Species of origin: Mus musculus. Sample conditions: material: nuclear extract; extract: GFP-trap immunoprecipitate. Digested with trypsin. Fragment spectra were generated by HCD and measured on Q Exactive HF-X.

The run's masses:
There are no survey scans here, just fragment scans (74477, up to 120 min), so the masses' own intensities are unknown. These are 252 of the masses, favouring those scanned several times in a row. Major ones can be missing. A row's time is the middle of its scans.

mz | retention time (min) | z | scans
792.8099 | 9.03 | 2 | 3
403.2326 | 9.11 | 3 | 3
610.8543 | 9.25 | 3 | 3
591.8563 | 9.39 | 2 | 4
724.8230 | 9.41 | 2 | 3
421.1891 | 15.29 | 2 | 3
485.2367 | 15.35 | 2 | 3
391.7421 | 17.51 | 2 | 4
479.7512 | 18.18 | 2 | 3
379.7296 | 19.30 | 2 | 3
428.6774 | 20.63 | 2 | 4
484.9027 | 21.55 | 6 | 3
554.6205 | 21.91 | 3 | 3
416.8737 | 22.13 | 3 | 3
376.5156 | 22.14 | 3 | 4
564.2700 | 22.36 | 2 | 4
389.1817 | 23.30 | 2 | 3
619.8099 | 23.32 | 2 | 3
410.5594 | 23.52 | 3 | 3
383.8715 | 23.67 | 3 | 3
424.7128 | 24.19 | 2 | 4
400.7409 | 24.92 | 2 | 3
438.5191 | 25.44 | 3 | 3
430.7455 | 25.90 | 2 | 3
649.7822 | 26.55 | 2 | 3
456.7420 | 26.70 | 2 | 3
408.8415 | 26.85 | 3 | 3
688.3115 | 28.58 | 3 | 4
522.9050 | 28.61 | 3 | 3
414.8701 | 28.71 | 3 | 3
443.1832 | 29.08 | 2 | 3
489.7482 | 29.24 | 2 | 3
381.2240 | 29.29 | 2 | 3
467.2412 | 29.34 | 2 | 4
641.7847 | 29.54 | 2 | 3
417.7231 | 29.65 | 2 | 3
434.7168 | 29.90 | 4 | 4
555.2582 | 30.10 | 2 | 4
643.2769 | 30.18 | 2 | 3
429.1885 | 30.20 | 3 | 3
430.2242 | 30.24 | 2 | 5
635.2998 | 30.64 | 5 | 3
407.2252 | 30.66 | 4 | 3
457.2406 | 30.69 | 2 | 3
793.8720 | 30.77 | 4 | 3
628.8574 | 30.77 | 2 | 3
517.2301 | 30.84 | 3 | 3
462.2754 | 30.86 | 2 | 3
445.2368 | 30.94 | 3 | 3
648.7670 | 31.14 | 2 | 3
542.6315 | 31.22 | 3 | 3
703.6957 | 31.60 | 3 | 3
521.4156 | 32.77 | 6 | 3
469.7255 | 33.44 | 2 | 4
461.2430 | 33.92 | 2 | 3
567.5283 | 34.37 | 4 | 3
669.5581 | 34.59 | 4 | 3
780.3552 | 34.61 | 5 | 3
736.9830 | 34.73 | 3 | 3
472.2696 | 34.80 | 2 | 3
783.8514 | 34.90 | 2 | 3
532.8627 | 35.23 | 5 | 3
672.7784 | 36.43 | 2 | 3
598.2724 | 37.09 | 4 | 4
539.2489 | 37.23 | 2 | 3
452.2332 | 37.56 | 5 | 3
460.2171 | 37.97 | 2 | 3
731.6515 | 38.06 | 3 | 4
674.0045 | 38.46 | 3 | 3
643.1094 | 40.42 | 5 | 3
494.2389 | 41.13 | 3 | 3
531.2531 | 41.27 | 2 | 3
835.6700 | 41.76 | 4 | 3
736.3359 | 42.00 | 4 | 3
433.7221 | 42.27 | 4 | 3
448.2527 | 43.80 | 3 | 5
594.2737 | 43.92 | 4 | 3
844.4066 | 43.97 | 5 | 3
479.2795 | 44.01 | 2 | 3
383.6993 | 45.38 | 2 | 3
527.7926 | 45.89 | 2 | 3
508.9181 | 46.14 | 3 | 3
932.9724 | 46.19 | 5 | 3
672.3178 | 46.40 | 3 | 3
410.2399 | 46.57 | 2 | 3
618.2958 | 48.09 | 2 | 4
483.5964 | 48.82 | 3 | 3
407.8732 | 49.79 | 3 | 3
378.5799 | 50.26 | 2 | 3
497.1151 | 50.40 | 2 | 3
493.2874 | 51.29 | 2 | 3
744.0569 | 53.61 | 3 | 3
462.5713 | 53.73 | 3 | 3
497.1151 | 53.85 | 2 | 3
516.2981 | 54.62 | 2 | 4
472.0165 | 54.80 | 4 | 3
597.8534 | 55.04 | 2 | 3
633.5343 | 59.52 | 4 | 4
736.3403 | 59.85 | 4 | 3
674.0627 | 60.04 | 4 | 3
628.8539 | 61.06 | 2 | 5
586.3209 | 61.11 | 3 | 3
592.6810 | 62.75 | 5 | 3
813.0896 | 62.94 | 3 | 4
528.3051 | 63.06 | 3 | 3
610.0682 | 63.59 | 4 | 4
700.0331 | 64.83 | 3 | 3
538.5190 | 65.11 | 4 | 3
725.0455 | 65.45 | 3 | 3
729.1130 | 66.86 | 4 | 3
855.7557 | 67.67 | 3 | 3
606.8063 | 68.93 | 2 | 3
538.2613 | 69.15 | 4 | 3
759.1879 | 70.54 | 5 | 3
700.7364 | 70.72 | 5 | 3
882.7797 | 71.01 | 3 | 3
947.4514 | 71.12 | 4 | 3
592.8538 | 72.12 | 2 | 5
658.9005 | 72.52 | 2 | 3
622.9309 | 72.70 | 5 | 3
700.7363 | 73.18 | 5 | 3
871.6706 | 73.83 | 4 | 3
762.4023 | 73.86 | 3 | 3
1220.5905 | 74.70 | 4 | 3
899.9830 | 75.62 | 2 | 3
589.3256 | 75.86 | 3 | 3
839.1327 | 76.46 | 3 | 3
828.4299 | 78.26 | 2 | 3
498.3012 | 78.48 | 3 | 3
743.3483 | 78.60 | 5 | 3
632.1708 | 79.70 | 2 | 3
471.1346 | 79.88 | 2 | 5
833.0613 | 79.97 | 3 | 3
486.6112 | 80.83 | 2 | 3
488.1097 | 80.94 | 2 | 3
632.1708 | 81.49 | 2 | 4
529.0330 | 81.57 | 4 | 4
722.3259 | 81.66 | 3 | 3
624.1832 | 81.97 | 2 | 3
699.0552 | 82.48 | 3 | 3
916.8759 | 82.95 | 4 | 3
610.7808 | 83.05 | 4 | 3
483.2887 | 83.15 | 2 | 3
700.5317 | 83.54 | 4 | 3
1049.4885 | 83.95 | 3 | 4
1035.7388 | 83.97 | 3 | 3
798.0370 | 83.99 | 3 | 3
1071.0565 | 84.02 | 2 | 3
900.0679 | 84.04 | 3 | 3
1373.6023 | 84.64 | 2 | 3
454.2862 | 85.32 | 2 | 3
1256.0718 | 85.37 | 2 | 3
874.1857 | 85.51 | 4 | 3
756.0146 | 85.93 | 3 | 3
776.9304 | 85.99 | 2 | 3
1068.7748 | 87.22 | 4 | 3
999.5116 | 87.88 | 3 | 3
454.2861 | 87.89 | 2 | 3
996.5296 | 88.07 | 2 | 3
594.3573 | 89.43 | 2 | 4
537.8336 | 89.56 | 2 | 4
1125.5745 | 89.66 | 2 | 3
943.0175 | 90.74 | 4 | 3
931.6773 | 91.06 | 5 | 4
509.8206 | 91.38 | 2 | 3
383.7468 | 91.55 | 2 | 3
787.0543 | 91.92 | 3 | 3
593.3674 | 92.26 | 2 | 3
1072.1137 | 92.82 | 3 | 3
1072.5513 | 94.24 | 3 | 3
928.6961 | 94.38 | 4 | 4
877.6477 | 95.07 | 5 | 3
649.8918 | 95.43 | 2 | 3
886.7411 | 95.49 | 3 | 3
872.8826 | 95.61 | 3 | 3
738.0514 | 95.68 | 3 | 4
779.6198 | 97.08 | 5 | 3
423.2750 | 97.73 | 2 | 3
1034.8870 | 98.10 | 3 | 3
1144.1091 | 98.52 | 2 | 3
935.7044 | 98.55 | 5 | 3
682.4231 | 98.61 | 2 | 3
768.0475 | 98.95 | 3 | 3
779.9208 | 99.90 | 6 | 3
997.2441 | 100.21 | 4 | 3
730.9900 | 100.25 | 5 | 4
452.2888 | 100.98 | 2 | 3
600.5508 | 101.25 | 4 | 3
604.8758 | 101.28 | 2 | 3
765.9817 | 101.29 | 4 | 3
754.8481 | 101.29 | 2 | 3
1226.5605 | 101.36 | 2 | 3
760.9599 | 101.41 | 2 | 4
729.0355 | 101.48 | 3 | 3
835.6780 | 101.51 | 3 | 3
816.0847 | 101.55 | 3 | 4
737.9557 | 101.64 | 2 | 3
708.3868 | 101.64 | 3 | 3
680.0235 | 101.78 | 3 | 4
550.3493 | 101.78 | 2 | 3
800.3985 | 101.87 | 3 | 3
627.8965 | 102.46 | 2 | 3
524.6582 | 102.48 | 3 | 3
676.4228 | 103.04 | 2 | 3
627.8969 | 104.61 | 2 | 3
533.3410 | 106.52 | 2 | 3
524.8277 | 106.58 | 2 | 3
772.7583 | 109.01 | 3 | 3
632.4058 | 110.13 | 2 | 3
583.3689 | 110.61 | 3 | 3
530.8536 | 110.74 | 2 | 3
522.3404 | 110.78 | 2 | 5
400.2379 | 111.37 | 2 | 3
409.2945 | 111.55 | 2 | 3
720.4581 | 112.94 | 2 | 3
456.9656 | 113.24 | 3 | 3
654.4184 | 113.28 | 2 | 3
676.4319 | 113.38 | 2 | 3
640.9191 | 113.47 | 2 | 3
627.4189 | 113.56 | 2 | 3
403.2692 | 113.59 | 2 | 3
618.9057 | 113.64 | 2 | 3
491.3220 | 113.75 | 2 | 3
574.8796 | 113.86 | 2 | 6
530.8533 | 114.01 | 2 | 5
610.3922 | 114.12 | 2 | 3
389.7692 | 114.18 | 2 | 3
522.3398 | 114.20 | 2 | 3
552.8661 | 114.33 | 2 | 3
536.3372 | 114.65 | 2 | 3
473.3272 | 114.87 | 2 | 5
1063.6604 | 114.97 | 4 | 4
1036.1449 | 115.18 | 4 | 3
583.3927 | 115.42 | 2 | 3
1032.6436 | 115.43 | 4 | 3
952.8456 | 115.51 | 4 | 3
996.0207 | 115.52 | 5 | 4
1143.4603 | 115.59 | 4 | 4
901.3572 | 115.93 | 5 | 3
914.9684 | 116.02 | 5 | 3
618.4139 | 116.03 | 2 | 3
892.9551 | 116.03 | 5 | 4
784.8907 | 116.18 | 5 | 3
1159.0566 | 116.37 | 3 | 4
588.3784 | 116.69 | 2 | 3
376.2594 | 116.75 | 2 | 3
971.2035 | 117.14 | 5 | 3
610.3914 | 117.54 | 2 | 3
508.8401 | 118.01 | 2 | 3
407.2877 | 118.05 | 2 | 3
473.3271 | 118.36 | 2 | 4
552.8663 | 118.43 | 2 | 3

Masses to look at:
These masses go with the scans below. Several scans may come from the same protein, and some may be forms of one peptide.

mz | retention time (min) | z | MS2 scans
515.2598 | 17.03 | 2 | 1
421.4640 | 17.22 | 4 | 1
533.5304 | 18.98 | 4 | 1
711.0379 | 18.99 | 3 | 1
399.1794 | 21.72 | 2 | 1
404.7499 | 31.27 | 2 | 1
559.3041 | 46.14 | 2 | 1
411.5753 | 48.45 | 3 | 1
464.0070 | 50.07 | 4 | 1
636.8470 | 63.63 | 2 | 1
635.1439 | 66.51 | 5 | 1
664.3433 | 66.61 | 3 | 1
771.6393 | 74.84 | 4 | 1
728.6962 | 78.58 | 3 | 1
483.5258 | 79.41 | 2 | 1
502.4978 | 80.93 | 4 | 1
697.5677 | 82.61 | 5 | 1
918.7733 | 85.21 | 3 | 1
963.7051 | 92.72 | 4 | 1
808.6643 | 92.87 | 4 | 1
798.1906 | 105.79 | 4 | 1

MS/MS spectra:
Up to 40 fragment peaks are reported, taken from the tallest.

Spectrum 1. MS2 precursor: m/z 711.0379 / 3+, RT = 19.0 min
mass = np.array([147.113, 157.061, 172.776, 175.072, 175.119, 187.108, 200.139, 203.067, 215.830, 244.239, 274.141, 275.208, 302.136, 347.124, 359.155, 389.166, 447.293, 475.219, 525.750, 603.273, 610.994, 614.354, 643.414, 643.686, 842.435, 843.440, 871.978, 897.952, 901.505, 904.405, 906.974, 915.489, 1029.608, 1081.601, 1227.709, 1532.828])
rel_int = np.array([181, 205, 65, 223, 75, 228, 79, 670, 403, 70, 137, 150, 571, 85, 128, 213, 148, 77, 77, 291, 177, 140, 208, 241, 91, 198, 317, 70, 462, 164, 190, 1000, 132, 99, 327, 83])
Labelled peaks:
  147.113 y1
  175.072 a2
  187.108 internal VS
  200.139 internal AK
  203.067 b2
  274.141 a3
  275.208 y2
  302.136 b3
  359.155 internal DVSG
  389.166 b4
  447.293 y4
  614.354 y12++
  643.414 y6
  643.686 y19+++
  871.978 y17++
  901.505 y9
  904.405 b9
  906.974 y18-NH3++
  915.489 y18++
  1029.608 y10
  1227.709 y12
Suggested sequence: SDVSGDSKQPTKGNSPVTAKK, probability 0.99
From: p21-activated protein kinase-interacting protein 1 (Pak1ip1, Q9DCE5)

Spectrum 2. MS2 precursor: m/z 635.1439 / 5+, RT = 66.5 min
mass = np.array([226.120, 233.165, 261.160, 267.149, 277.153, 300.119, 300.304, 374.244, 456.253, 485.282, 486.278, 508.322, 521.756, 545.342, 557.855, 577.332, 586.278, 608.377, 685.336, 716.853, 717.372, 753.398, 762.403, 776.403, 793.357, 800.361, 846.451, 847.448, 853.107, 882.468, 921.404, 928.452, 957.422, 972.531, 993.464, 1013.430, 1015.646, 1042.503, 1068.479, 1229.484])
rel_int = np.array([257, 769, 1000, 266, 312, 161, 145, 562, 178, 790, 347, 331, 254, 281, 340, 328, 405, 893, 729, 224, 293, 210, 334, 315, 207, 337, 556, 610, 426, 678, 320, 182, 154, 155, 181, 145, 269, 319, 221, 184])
Labelled peaks:
  233.165 a2
  261.160 b2
  374.244 b3
  508.322 y8++
  545.342 y4
  557.855 y9++
  608.377 y10++
  853.107 y22+++
  1015.646 y8
Suggested sequence: LFILQGPEEDREAESELTVTQLKELRK, probability 0.90
From: Solute carrier family 4 (anion exchanger), member 1, adaptor protein (Slc4a1ap, E9PX68)

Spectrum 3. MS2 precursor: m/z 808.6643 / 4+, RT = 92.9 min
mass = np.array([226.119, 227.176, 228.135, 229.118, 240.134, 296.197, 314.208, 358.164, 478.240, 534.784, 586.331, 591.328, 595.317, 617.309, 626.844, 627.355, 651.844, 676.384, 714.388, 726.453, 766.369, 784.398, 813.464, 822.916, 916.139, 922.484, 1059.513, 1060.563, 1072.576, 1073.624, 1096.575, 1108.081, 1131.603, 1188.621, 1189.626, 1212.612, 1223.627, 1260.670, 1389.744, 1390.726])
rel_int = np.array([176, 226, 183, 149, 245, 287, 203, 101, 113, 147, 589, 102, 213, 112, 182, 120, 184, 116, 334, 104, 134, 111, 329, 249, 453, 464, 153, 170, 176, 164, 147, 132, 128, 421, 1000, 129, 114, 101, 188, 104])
Labelled peaks:
  229.118 b2
  358.164 b3
  651.844 y11++
  766.369 y13++
  822.916 y14++
  916.139 y24+++
  922.484 y16++
  1260.670 y22++
Suggested sequence: LDEKPETFESLVAKLNDAERELAEISER, probability 0.90
From: Solute carrier family 4 (anion exchanger), member 1, adaptor protein (Slc4a1ap, E9PX68)

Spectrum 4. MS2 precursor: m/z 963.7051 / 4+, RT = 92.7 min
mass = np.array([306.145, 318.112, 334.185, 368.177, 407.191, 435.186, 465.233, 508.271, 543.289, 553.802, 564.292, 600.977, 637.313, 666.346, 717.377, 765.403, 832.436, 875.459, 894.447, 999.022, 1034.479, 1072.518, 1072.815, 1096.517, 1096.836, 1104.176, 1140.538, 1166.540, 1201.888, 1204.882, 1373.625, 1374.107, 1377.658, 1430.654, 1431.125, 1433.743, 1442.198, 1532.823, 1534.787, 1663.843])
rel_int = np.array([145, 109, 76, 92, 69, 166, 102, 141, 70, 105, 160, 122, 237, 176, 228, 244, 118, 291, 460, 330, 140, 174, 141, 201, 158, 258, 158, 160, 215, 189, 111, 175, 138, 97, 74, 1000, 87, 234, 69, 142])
Labelled peaks:
  306.145 b3
  318.112 internal GEM
  334.185 internal PVH
  368.177 internal VHM
  407.191 a4
  435.186 b4
  508.271 y3
  553.802 y8++
  600.977 y14+++
  637.313 y4
  666.346 y16+++
  717.377 y11++
  765.403 y5
  832.436 y13++
  894.447 y6
  999.022 y16++
  1072.518 b28+++
  1201.888 y30+++
  1373.625 b24++
  1377.658 y22++
  1433.743 y11
  1532.823 y12
  1663.843 y13
Suggested sequence: TFGEMADAFKSDYFNMPVHMVPTELVEKEFWR, probability 0.90
From: Lysine-specific demethylase 5B (Kdm5b, Q80Y84)

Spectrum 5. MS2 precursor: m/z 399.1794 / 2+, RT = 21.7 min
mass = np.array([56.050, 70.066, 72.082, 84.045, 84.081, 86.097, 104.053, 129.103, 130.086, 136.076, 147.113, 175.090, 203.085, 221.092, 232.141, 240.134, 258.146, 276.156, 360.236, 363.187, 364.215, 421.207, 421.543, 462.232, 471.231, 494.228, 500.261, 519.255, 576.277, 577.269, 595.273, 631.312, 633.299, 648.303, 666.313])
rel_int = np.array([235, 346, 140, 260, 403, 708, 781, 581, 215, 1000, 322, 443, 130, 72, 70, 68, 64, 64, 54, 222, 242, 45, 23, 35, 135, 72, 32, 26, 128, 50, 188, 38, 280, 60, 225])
Labelled peaks:
  84.045 immonium E-H2O
  84.081 immonium K-NH3
  104.053 immonium M
  129.103 y1-H2O
  130.086 y1-NH3
  147.113 y1
  175.090 a2
  203.085 b2
  258.146 y2-H2O
  276.156 y2
  363.187 y3
  494.228 y4
  577.269 y5-H2O
  595.273 y5
  648.303 y6-H2O
  666.313 y6
Suggested sequence: MATMSEK, probability 0.99
From: p21-activated protein kinase-interacting protein 1 (Pak1ip1, Q9DCE5)

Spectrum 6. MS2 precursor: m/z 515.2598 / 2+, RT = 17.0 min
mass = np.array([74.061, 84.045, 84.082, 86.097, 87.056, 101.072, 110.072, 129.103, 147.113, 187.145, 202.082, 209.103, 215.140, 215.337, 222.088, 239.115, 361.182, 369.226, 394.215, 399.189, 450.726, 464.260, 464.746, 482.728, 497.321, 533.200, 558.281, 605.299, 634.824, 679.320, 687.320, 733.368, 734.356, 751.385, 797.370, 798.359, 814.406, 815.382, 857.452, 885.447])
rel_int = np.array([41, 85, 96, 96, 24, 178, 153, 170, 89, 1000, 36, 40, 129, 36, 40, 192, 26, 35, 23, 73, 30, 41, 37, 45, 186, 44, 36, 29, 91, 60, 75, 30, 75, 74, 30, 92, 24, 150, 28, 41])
Labelled peaks:
  74.061 a1
  84.045 immonium E-H2O
  86.097 immonium L/I
  101.072 immonium Q
  187.145 a2
  215.140 b2
  394.215 y3-NH3
  399.189 y6-H2O++
  533.200 internal QEM(ox)Q
  558.281 y4
  687.320 y5
  751.385 y6-CH4SO
  797.370 y6-H2O
  798.359 y6-NH3
  815.382 y6
Suggested sequence: TIQEM(ox)QQK(+8), probability 0.60
From: Alpha-actinin-4 (Actn4, P57780), if the peptide is right

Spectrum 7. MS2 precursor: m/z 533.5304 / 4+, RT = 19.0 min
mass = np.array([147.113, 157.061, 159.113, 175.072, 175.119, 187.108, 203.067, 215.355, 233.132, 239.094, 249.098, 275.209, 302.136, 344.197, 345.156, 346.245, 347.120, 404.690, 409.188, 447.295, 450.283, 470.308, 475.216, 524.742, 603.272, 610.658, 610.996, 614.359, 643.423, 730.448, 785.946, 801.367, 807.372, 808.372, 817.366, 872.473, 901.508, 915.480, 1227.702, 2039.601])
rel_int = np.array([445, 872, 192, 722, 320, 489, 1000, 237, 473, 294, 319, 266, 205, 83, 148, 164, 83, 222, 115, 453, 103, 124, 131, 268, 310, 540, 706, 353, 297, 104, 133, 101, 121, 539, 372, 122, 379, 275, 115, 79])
The same neutral mass as scan 1, at another charge and at about the same time. Recurring here: scan 1's y1, y2, y4, y6, y9, y12, y12++ and y18++.
Labelled peaks:
  147.113 y1
  159.113 internal VS-CO
  175.072 a2
  187.108 internal VS
  203.067 b2
  275.209 y2
  302.136 b3
  346.245 y3
  347.120 internal SGDS
  447.295 y4
  610.658 y18+++
  610.996 y18+++ M+1
  614.359 y12++
  643.423 y6
  730.448 y7
  785.946 y15++
  901.508 y9
  915.480 y18++
  1227.702 y12
Suggested sequence: SDVSGDSKQPTKGNSPVTAKK, probability 0.99
From: p21-activated protein kinase-interacting protein 1 (Pak1ip1, Q9DCE5)

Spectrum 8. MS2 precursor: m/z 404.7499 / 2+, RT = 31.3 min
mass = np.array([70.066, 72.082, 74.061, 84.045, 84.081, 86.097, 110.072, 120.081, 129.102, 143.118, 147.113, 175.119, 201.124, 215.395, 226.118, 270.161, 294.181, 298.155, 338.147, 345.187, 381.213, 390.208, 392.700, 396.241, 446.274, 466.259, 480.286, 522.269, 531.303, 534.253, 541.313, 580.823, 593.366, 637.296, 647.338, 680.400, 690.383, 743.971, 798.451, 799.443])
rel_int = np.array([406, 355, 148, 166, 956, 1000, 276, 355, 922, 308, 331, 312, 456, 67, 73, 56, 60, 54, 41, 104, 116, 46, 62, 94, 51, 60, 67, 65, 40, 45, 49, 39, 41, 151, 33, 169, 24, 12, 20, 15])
Labelled peaks:
  72.082 immonium V
  84.081 immonium K-NH3
  86.097 immonium L/I
  120.081 immonium F
  129.102 y1-H2O
  147.113 y1
  294.181 y2
  381.213 y3
  396.241 p-NH3++
  480.286 y4
  593.366 y5
  680.400 y6
Suggested sequence: KSLVSFK, probability 0.99
From: Lysine-specific demethylase 5B (Kdm5b, Q80Y84)

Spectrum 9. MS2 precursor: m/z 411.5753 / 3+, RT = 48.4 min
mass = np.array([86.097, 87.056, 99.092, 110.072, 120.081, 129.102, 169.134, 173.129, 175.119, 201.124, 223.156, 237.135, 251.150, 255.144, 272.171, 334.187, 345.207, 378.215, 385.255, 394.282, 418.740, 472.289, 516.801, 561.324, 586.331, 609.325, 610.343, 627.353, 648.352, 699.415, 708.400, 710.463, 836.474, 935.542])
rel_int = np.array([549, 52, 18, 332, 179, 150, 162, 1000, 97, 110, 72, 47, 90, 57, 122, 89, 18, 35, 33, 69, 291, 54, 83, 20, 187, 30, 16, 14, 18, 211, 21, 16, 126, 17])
Labelled peaks:
  86.097 immonium L/I
  87.056 immonium N
  110.072 immonium H
  173.129 a2
  175.119 y1
  201.124 b2
  223.156 internal HL-CO
  237.135 internal VH
  251.150 internal HL
  255.144 y2-NH3
  272.171 y2
  334.187 internal PVH
  385.255 y3
  418.740 y7++
  472.289 y4
  516.801 y9++
  586.331 y5
  699.415 y6
  836.474 y7
  935.542 y8
Suggested sequence: SIPVHLNSLPR, probability 0.99
From: Lysine-specific demethylase 5B (Kdm5b, Q80Y84)

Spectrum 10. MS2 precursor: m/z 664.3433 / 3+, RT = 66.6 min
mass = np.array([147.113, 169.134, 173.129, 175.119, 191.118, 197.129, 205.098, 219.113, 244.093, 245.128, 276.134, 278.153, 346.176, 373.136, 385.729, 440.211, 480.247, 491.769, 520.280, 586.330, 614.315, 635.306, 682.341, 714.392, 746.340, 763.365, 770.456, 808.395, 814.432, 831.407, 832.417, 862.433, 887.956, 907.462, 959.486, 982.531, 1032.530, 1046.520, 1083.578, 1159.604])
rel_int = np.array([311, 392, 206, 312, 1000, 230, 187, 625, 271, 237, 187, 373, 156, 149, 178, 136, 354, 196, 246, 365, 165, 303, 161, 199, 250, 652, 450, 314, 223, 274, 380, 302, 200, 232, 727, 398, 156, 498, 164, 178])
Labelled peaks:
  147.113 y1
  169.134 internal PV-CO
  191.118 a2
  197.129 internal PV
  219.113 b2
  244.093 internal NE
  278.153 y2
  373.136 internal NEE
  440.211 internal PVQD
  480.247 y8++
  520.280 y4
  635.306 y5
  682.341 internal PVQDLE
  746.340 y6-NH3
  763.365 y6
  832.417 b7
  862.433 y7
  959.486 y8
  1032.530 b9
  1046.520 y9
  1159.604 y10
Suggested sequence: FANEEKLLSPVQDLEMK, probability 0.99
From: Lysine-specific demethylase 5B (Kdm5b, Q80Y84)

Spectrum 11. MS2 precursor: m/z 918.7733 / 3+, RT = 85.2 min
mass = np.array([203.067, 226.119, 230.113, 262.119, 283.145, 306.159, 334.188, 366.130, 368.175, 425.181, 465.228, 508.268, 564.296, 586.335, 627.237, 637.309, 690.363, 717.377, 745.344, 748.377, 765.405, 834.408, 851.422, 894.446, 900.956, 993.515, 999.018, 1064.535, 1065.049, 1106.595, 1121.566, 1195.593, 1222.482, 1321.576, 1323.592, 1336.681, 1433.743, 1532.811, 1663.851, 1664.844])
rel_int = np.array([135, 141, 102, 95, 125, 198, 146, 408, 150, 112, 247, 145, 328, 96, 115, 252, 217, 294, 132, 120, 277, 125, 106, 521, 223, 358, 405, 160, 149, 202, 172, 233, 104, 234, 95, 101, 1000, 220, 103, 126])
Against scan 4, the neutral mass is about 1097.49 Da lighter. The peaks in common include that scan's y4, y5, y6, y11, y11++, y12, y13 and y16++.
Labelled peaks:
  203.067 b2
  262.119 internal FN
  334.188 internal PVH
  366.130 b3
  368.175 internal VHM
  425.181 internal YFN
  465.228 internal MPVH
  508.268 y3
  564.296 internal PVHMV
  627.237 b5
  637.309 y4
  717.377 y11++
  748.377 y5-NH3
  765.405 y5
  851.422 y20+++
  894.446 y6
  900.956 y14++
  993.515 y7
  999.018 y16++
  1064.535 y17++
  1106.595 y8
  1121.566 y18++
  1321.576 b11
  1336.681 y10
  1433.743 y11
  1532.811 y12
  1663.851 y13
  1664.844 y13 M+1
Suggested sequence: SDYFNMPVHMVPTELVEKEFWR, probability 0.99
From: Lysine-specific demethylase 5B (Kdm5b, Q80Y84) (or a close relative)

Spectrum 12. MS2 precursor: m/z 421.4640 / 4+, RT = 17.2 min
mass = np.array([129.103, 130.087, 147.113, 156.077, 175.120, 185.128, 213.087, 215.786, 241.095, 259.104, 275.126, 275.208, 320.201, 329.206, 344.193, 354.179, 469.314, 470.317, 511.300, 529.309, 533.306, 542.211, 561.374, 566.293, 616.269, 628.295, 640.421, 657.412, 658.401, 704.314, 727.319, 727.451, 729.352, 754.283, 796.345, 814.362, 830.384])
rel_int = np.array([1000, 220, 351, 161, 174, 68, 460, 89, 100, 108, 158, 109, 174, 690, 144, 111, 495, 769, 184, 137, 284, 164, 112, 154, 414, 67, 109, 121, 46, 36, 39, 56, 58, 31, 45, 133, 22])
Labelled peaks:
  129.103 y1-H2O
  130.087 y1-NH3
  147.113 y1
  275.208 y2
  320.201 y5-H2O++
  329.206 y5++
  511.300 internal PREK
  542.211 internal PEEAD
  628.295 b6
  657.412 y5
  796.345 b8-H2O
  814.362 b8
Suggested sequence: SGKPEEADPDPREKK, probability 0.90
From: Replication termination factor 2 (Rtf2, Q99K95)

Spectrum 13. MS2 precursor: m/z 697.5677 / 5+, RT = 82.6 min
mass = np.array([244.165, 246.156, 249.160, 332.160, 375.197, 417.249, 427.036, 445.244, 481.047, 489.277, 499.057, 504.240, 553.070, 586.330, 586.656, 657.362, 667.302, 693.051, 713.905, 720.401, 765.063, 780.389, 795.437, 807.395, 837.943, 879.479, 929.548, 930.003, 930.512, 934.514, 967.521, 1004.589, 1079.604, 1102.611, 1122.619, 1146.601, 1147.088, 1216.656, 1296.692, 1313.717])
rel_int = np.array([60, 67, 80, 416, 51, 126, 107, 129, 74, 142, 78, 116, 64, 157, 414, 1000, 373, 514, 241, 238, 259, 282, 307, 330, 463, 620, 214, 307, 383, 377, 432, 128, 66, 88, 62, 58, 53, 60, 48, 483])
Labelled peaks:
  332.160 internal PAY
  445.244 internal IPAY
  489.277 y4
  586.656 y16+++
  657.362 y12++
  713.905 y13++
  795.437 y14++
  807.395 b15++
  879.479 y16++
  967.521 b10
  1102.611 y10
  1216.656 y11
  1296.692 y12-NH3
  1313.717 y12
Suggested sequence: HSLSSLATAVKEMEEIPAYLPNGTVLKDSVQR, probability 0.90
From: Lysine-specific demethylase 5B (Kdm5b, Q80Y84)

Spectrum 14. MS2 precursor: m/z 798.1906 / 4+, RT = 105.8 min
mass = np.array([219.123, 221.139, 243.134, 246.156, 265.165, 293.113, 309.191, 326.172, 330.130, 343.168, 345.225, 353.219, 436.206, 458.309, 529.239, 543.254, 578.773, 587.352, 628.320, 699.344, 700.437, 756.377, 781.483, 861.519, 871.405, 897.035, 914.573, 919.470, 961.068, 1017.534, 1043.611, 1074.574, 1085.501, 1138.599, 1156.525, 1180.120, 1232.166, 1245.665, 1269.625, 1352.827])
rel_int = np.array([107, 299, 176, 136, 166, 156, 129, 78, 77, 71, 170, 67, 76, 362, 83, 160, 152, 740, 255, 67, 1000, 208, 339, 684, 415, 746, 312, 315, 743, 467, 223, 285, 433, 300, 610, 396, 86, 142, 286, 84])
Labelled peaks:
  243.134 internal LE
  246.156 y2
  330.130 internal DVD
  345.225 y3
  436.206 b7++
  458.309 y4
  529.239 internal DWVQ
  543.254 b9++
  578.773 b10++
  587.352 y5
  628.320 b5
  699.344 b12++
  700.437 y6
  756.377 b6
  861.519 y16++
  871.405 b7
  897.035 y17++
  914.573 y8
  919.470 b17++
  961.068 y18++
  1017.534 b19++
  1043.611 y9
  1085.501 b9
  1138.599 b21++
  1180.120 b22-H2O++
  1245.665 b23++
  1269.625 b11
  1352.827 y12
Suggested sequence: ARDWVQDVDALQAGGRVPVLETLIELVAR, probability 0.99
From: Lysine-specific demethylase 5B (Kdm5b, Q80Y84)

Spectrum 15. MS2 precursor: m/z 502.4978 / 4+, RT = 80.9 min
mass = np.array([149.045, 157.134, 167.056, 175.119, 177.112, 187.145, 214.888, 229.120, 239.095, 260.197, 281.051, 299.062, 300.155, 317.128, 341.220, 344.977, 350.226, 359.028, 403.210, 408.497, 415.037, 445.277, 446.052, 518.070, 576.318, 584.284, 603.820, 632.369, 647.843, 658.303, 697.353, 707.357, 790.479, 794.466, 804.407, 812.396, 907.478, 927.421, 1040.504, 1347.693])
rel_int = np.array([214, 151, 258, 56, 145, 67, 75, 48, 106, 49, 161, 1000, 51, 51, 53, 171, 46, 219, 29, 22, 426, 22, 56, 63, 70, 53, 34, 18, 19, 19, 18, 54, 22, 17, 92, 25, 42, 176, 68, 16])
Labelled peaks:
  260.197 y2
  445.277 y4
  576.318 y5
  584.284 b4
  707.357 y6
  804.407 y7
  812.396 b6
  927.421 b7
  1040.504 b8
Suggested sequence: YRYTLDDLYPMMNALK, probability 0.90
From: Lysine-specific demethylase 5B (Kdm5b, Q80Y84)

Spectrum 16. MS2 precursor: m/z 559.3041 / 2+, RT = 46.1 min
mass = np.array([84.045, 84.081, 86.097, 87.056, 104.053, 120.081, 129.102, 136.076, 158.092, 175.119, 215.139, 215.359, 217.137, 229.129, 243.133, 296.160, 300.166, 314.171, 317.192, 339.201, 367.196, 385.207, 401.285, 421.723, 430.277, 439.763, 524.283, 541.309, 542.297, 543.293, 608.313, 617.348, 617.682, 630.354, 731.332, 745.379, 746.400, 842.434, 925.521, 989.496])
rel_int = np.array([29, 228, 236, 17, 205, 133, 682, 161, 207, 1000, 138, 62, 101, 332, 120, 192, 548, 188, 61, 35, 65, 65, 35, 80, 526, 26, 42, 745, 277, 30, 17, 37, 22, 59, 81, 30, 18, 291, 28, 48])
Labelled peaks:
  84.081 immonium K-NH3
  86.097 immonium L/I
  87.056 immonium N
  120.081 immonium F
  158.092 y1-NH3
  175.119 y1
  401.285 y3
  421.723 y7++
  630.354 y5
  745.379 y6
  842.434 y7
  989.496 y8
Suggested sequence: KFPDNDLLR, probability 0.99
From: Lysine-specific demethylase 5B (Kdm5b, Q80Y84)

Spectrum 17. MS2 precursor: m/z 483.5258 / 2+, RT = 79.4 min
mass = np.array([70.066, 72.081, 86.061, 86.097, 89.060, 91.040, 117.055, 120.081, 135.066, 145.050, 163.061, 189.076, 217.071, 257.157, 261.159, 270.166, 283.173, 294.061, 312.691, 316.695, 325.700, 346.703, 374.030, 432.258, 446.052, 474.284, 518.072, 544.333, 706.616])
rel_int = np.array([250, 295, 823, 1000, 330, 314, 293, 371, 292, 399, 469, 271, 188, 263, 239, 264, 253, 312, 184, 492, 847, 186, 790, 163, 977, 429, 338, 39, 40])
Labelled peaks: no assignments
Suggested sequence: no reliable match

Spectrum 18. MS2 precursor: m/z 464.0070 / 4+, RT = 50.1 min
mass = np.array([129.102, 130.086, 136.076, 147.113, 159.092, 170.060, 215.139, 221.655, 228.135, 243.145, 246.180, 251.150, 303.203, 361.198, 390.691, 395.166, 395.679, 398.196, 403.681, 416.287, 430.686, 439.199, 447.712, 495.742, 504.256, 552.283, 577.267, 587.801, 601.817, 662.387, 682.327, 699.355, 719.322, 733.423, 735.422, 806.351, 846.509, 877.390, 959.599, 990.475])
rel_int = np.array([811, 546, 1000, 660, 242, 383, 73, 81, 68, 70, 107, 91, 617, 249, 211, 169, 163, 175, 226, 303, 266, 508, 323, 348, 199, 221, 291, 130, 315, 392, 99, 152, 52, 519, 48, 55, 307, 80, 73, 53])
Labelled peaks:
  129.102 y1-H2O
  130.086 y1-NH3
  147.113 y1
  439.199 y7-NH3++
  447.712 y7++
  495.742 y8-NH3++
  504.256 y8++
  552.283 y9-NH3++
  587.801 y10-NH3++
  662.387 b6
  733.423 b7
  846.509 b8
  877.390 y7-NH3
  959.599 b9
  990.475 y8-NH3
Suggested sequence: SLVSFKALIEESEMK(me)K, probability 0.55
From: Lysine-specific demethylase 5B (Kdm5b, Q80Y84), if the peptide is right

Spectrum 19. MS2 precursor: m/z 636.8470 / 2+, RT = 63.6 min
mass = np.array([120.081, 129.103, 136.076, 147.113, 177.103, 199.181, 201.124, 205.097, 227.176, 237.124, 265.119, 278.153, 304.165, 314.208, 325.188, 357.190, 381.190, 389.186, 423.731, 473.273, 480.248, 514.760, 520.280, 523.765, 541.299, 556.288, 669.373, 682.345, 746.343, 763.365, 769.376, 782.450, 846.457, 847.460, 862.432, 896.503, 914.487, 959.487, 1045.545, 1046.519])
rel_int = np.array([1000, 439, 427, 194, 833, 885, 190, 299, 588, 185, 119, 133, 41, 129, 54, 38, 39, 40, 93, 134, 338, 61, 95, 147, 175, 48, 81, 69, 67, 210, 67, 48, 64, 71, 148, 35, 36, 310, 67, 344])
Relative to scan 10, the neutral mass is about 718.33 Da lighter. Shared peaks include that scan's y1, y2, y4, y6, y7, y8, y8++ and y9. Shifted by that mass: that scan's b9 to 314.208 (b3 here).
Labelled peaks:
  129.103 y1-H2O
  147.113 y1
  199.181 a2
  201.124 internal LS
  227.176 b2
  278.153 y2
  314.208 b3
  325.188 internal PVQ
  389.186 y3-H2O
  480.248 y8++
  514.760 y9-H2O++
  520.280 y4
  523.765 y9++
  682.345 internal PVQDLE
  746.343 y6-NH3
  763.365 y6
  862.432 y7
  959.487 y8
  1046.519 y9
Suggested sequence: LLSPVQDLEMK, probability 0.99
From: Lysine-specific demethylase 5B (Kdm5b, Q80Y84)

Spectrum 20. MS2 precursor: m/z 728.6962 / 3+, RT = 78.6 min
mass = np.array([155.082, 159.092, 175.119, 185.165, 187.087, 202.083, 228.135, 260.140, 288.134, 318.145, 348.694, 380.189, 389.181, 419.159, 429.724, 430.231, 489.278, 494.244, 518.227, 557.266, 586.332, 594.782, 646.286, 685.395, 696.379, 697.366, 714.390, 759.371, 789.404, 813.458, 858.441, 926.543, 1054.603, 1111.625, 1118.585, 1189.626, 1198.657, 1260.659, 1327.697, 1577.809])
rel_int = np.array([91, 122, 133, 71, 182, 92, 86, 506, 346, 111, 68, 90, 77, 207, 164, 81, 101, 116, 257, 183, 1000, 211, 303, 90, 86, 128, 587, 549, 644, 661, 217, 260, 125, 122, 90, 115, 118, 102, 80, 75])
Labelled peaks:
  159.092 immonium W
  260.140 a2
  288.134 b2
  318.145 internal PGY
  389.181 internal PGYA
  789.404 y14++
  858.441 y16-H2O++
  1118.585 y9
  1189.626 y10
  1260.659 y11
  1577.809 y14
Suggested sequence: TWYGVPGYAAEQLENVMKK, probability 0.90
From: Lysine-specific demethylase 5B (Kdm5b, Q80Y84)

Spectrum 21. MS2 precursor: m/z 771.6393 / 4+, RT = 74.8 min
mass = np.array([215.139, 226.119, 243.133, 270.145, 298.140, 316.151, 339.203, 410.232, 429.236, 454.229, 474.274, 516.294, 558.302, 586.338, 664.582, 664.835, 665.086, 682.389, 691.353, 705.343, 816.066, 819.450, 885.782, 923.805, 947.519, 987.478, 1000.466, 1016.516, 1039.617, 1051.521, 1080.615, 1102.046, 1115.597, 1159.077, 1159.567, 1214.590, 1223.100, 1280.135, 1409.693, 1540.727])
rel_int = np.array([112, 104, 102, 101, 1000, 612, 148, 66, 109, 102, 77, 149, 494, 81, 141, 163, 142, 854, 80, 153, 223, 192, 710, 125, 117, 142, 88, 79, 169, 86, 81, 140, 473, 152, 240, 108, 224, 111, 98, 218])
Labelled peaks:
  226.119 internal PQ
  298.140 b3-H2O
  316.151 b3
  339.203 internal PLQ
  410.232 y9++
  429.236 b4
  454.229 internal PLQD
  558.302 y12++
  682.389 y8
  819.450 y9
  885.782 y25+++
  1115.597 y12
  1159.077 y22++
  1214.590 y23-NH3++
  1223.100 y23++
Suggested sequence: DSLLPLQDTAYRYPGFMPQAHPGLGGGPK, probability 0.90
From: Transcription factor Gibbin (Ahdc1, Q6PAL7)

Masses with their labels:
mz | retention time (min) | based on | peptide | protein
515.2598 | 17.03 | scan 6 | TIQEM(ox)QQK(+8) (uncertain) | Actn4, if the peptide is right
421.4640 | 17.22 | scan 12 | SGKPEEADPDPREKK | Rtf2
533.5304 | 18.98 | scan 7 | SDVSGDSKQPTKGNSPVTAKK | Pak1ip1
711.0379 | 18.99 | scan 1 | SDVSGDSKQPTKGNSPVTAKK | Pak1ip1
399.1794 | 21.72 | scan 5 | MATMSEK | Pak1ip1
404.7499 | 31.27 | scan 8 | KSLVSFK | Kdm5b
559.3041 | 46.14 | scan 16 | KFPDNDLLR | Kdm5b
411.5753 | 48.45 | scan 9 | SIPVHLNSLPR | Kdm5b
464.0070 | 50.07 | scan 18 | SLVSFKALIEESEMK(me)K (uncertain) | Kdm5b, if the peptide is right
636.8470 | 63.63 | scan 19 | LLSPVQDLEMK | Kdm5b
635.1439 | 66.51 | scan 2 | LFILQGPEEDREAESELTVTQLKELRK | Slc4a1ap
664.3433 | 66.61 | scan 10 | FANEEKLLSPVQDLEMK | Kdm5b
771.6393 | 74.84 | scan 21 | DSLLPLQDTAYRYPGFMPQAHPGLGGGPK | Ahdc1
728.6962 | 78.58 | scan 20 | TWYGVPGYAAEQLENVMKK | Kdm5b
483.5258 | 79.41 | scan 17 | unlabelled | -
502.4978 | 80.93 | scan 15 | YRYTLDDLYPMMNALK | Kdm5b
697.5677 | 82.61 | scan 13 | HSLSSLATAVKEMEEIPAYLPNGTVLKDSVQR | Kdm5b
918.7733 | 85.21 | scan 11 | SDYFNMPVHMVPTELVEKEFWR | Kdm5b (or a close relative)
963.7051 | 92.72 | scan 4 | TFGEMADAFKSDYFNMPVHMVPTELVEKEFWR | Kdm5b
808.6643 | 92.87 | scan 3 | LDEKPETFESLVAKLNDAERELAEISER | Slc4a1ap
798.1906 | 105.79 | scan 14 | ARDWVQDVDALQAGGRVPVLETLIELVAR | Kdm5b

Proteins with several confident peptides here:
- Scans 1, 5 and 7: 2 peptides of p21-activated protein kinase-interacting protein 1 (Pak1ip1, Q9DCE5). These scans cover residues 347-367 and 370-376 of its 382 residues.
- Scans 2 and 3: 2 peptides of Solute carrier family 4 (anion exchanger), member 1, adaptor protein (Slc4a1ap, E9PX68). These scans cover residues 217-243 and 438-465 of its 744 residues.
- Scans 4, 8, 9, 10, 11, 13, 14, 15, 16, 19 and 20: 11 peptides of Lysine-specific demethylase 5B (Kdm5b, Q80Y84). These scans cover residues 381-412, 518-536, 734-749, 774-780, 790-798, 985-1045, 1048-1058 and 1161-1177 of its 1544 residues. 1 of the peptides could also come from a close relative. Scan 18 may belong here too.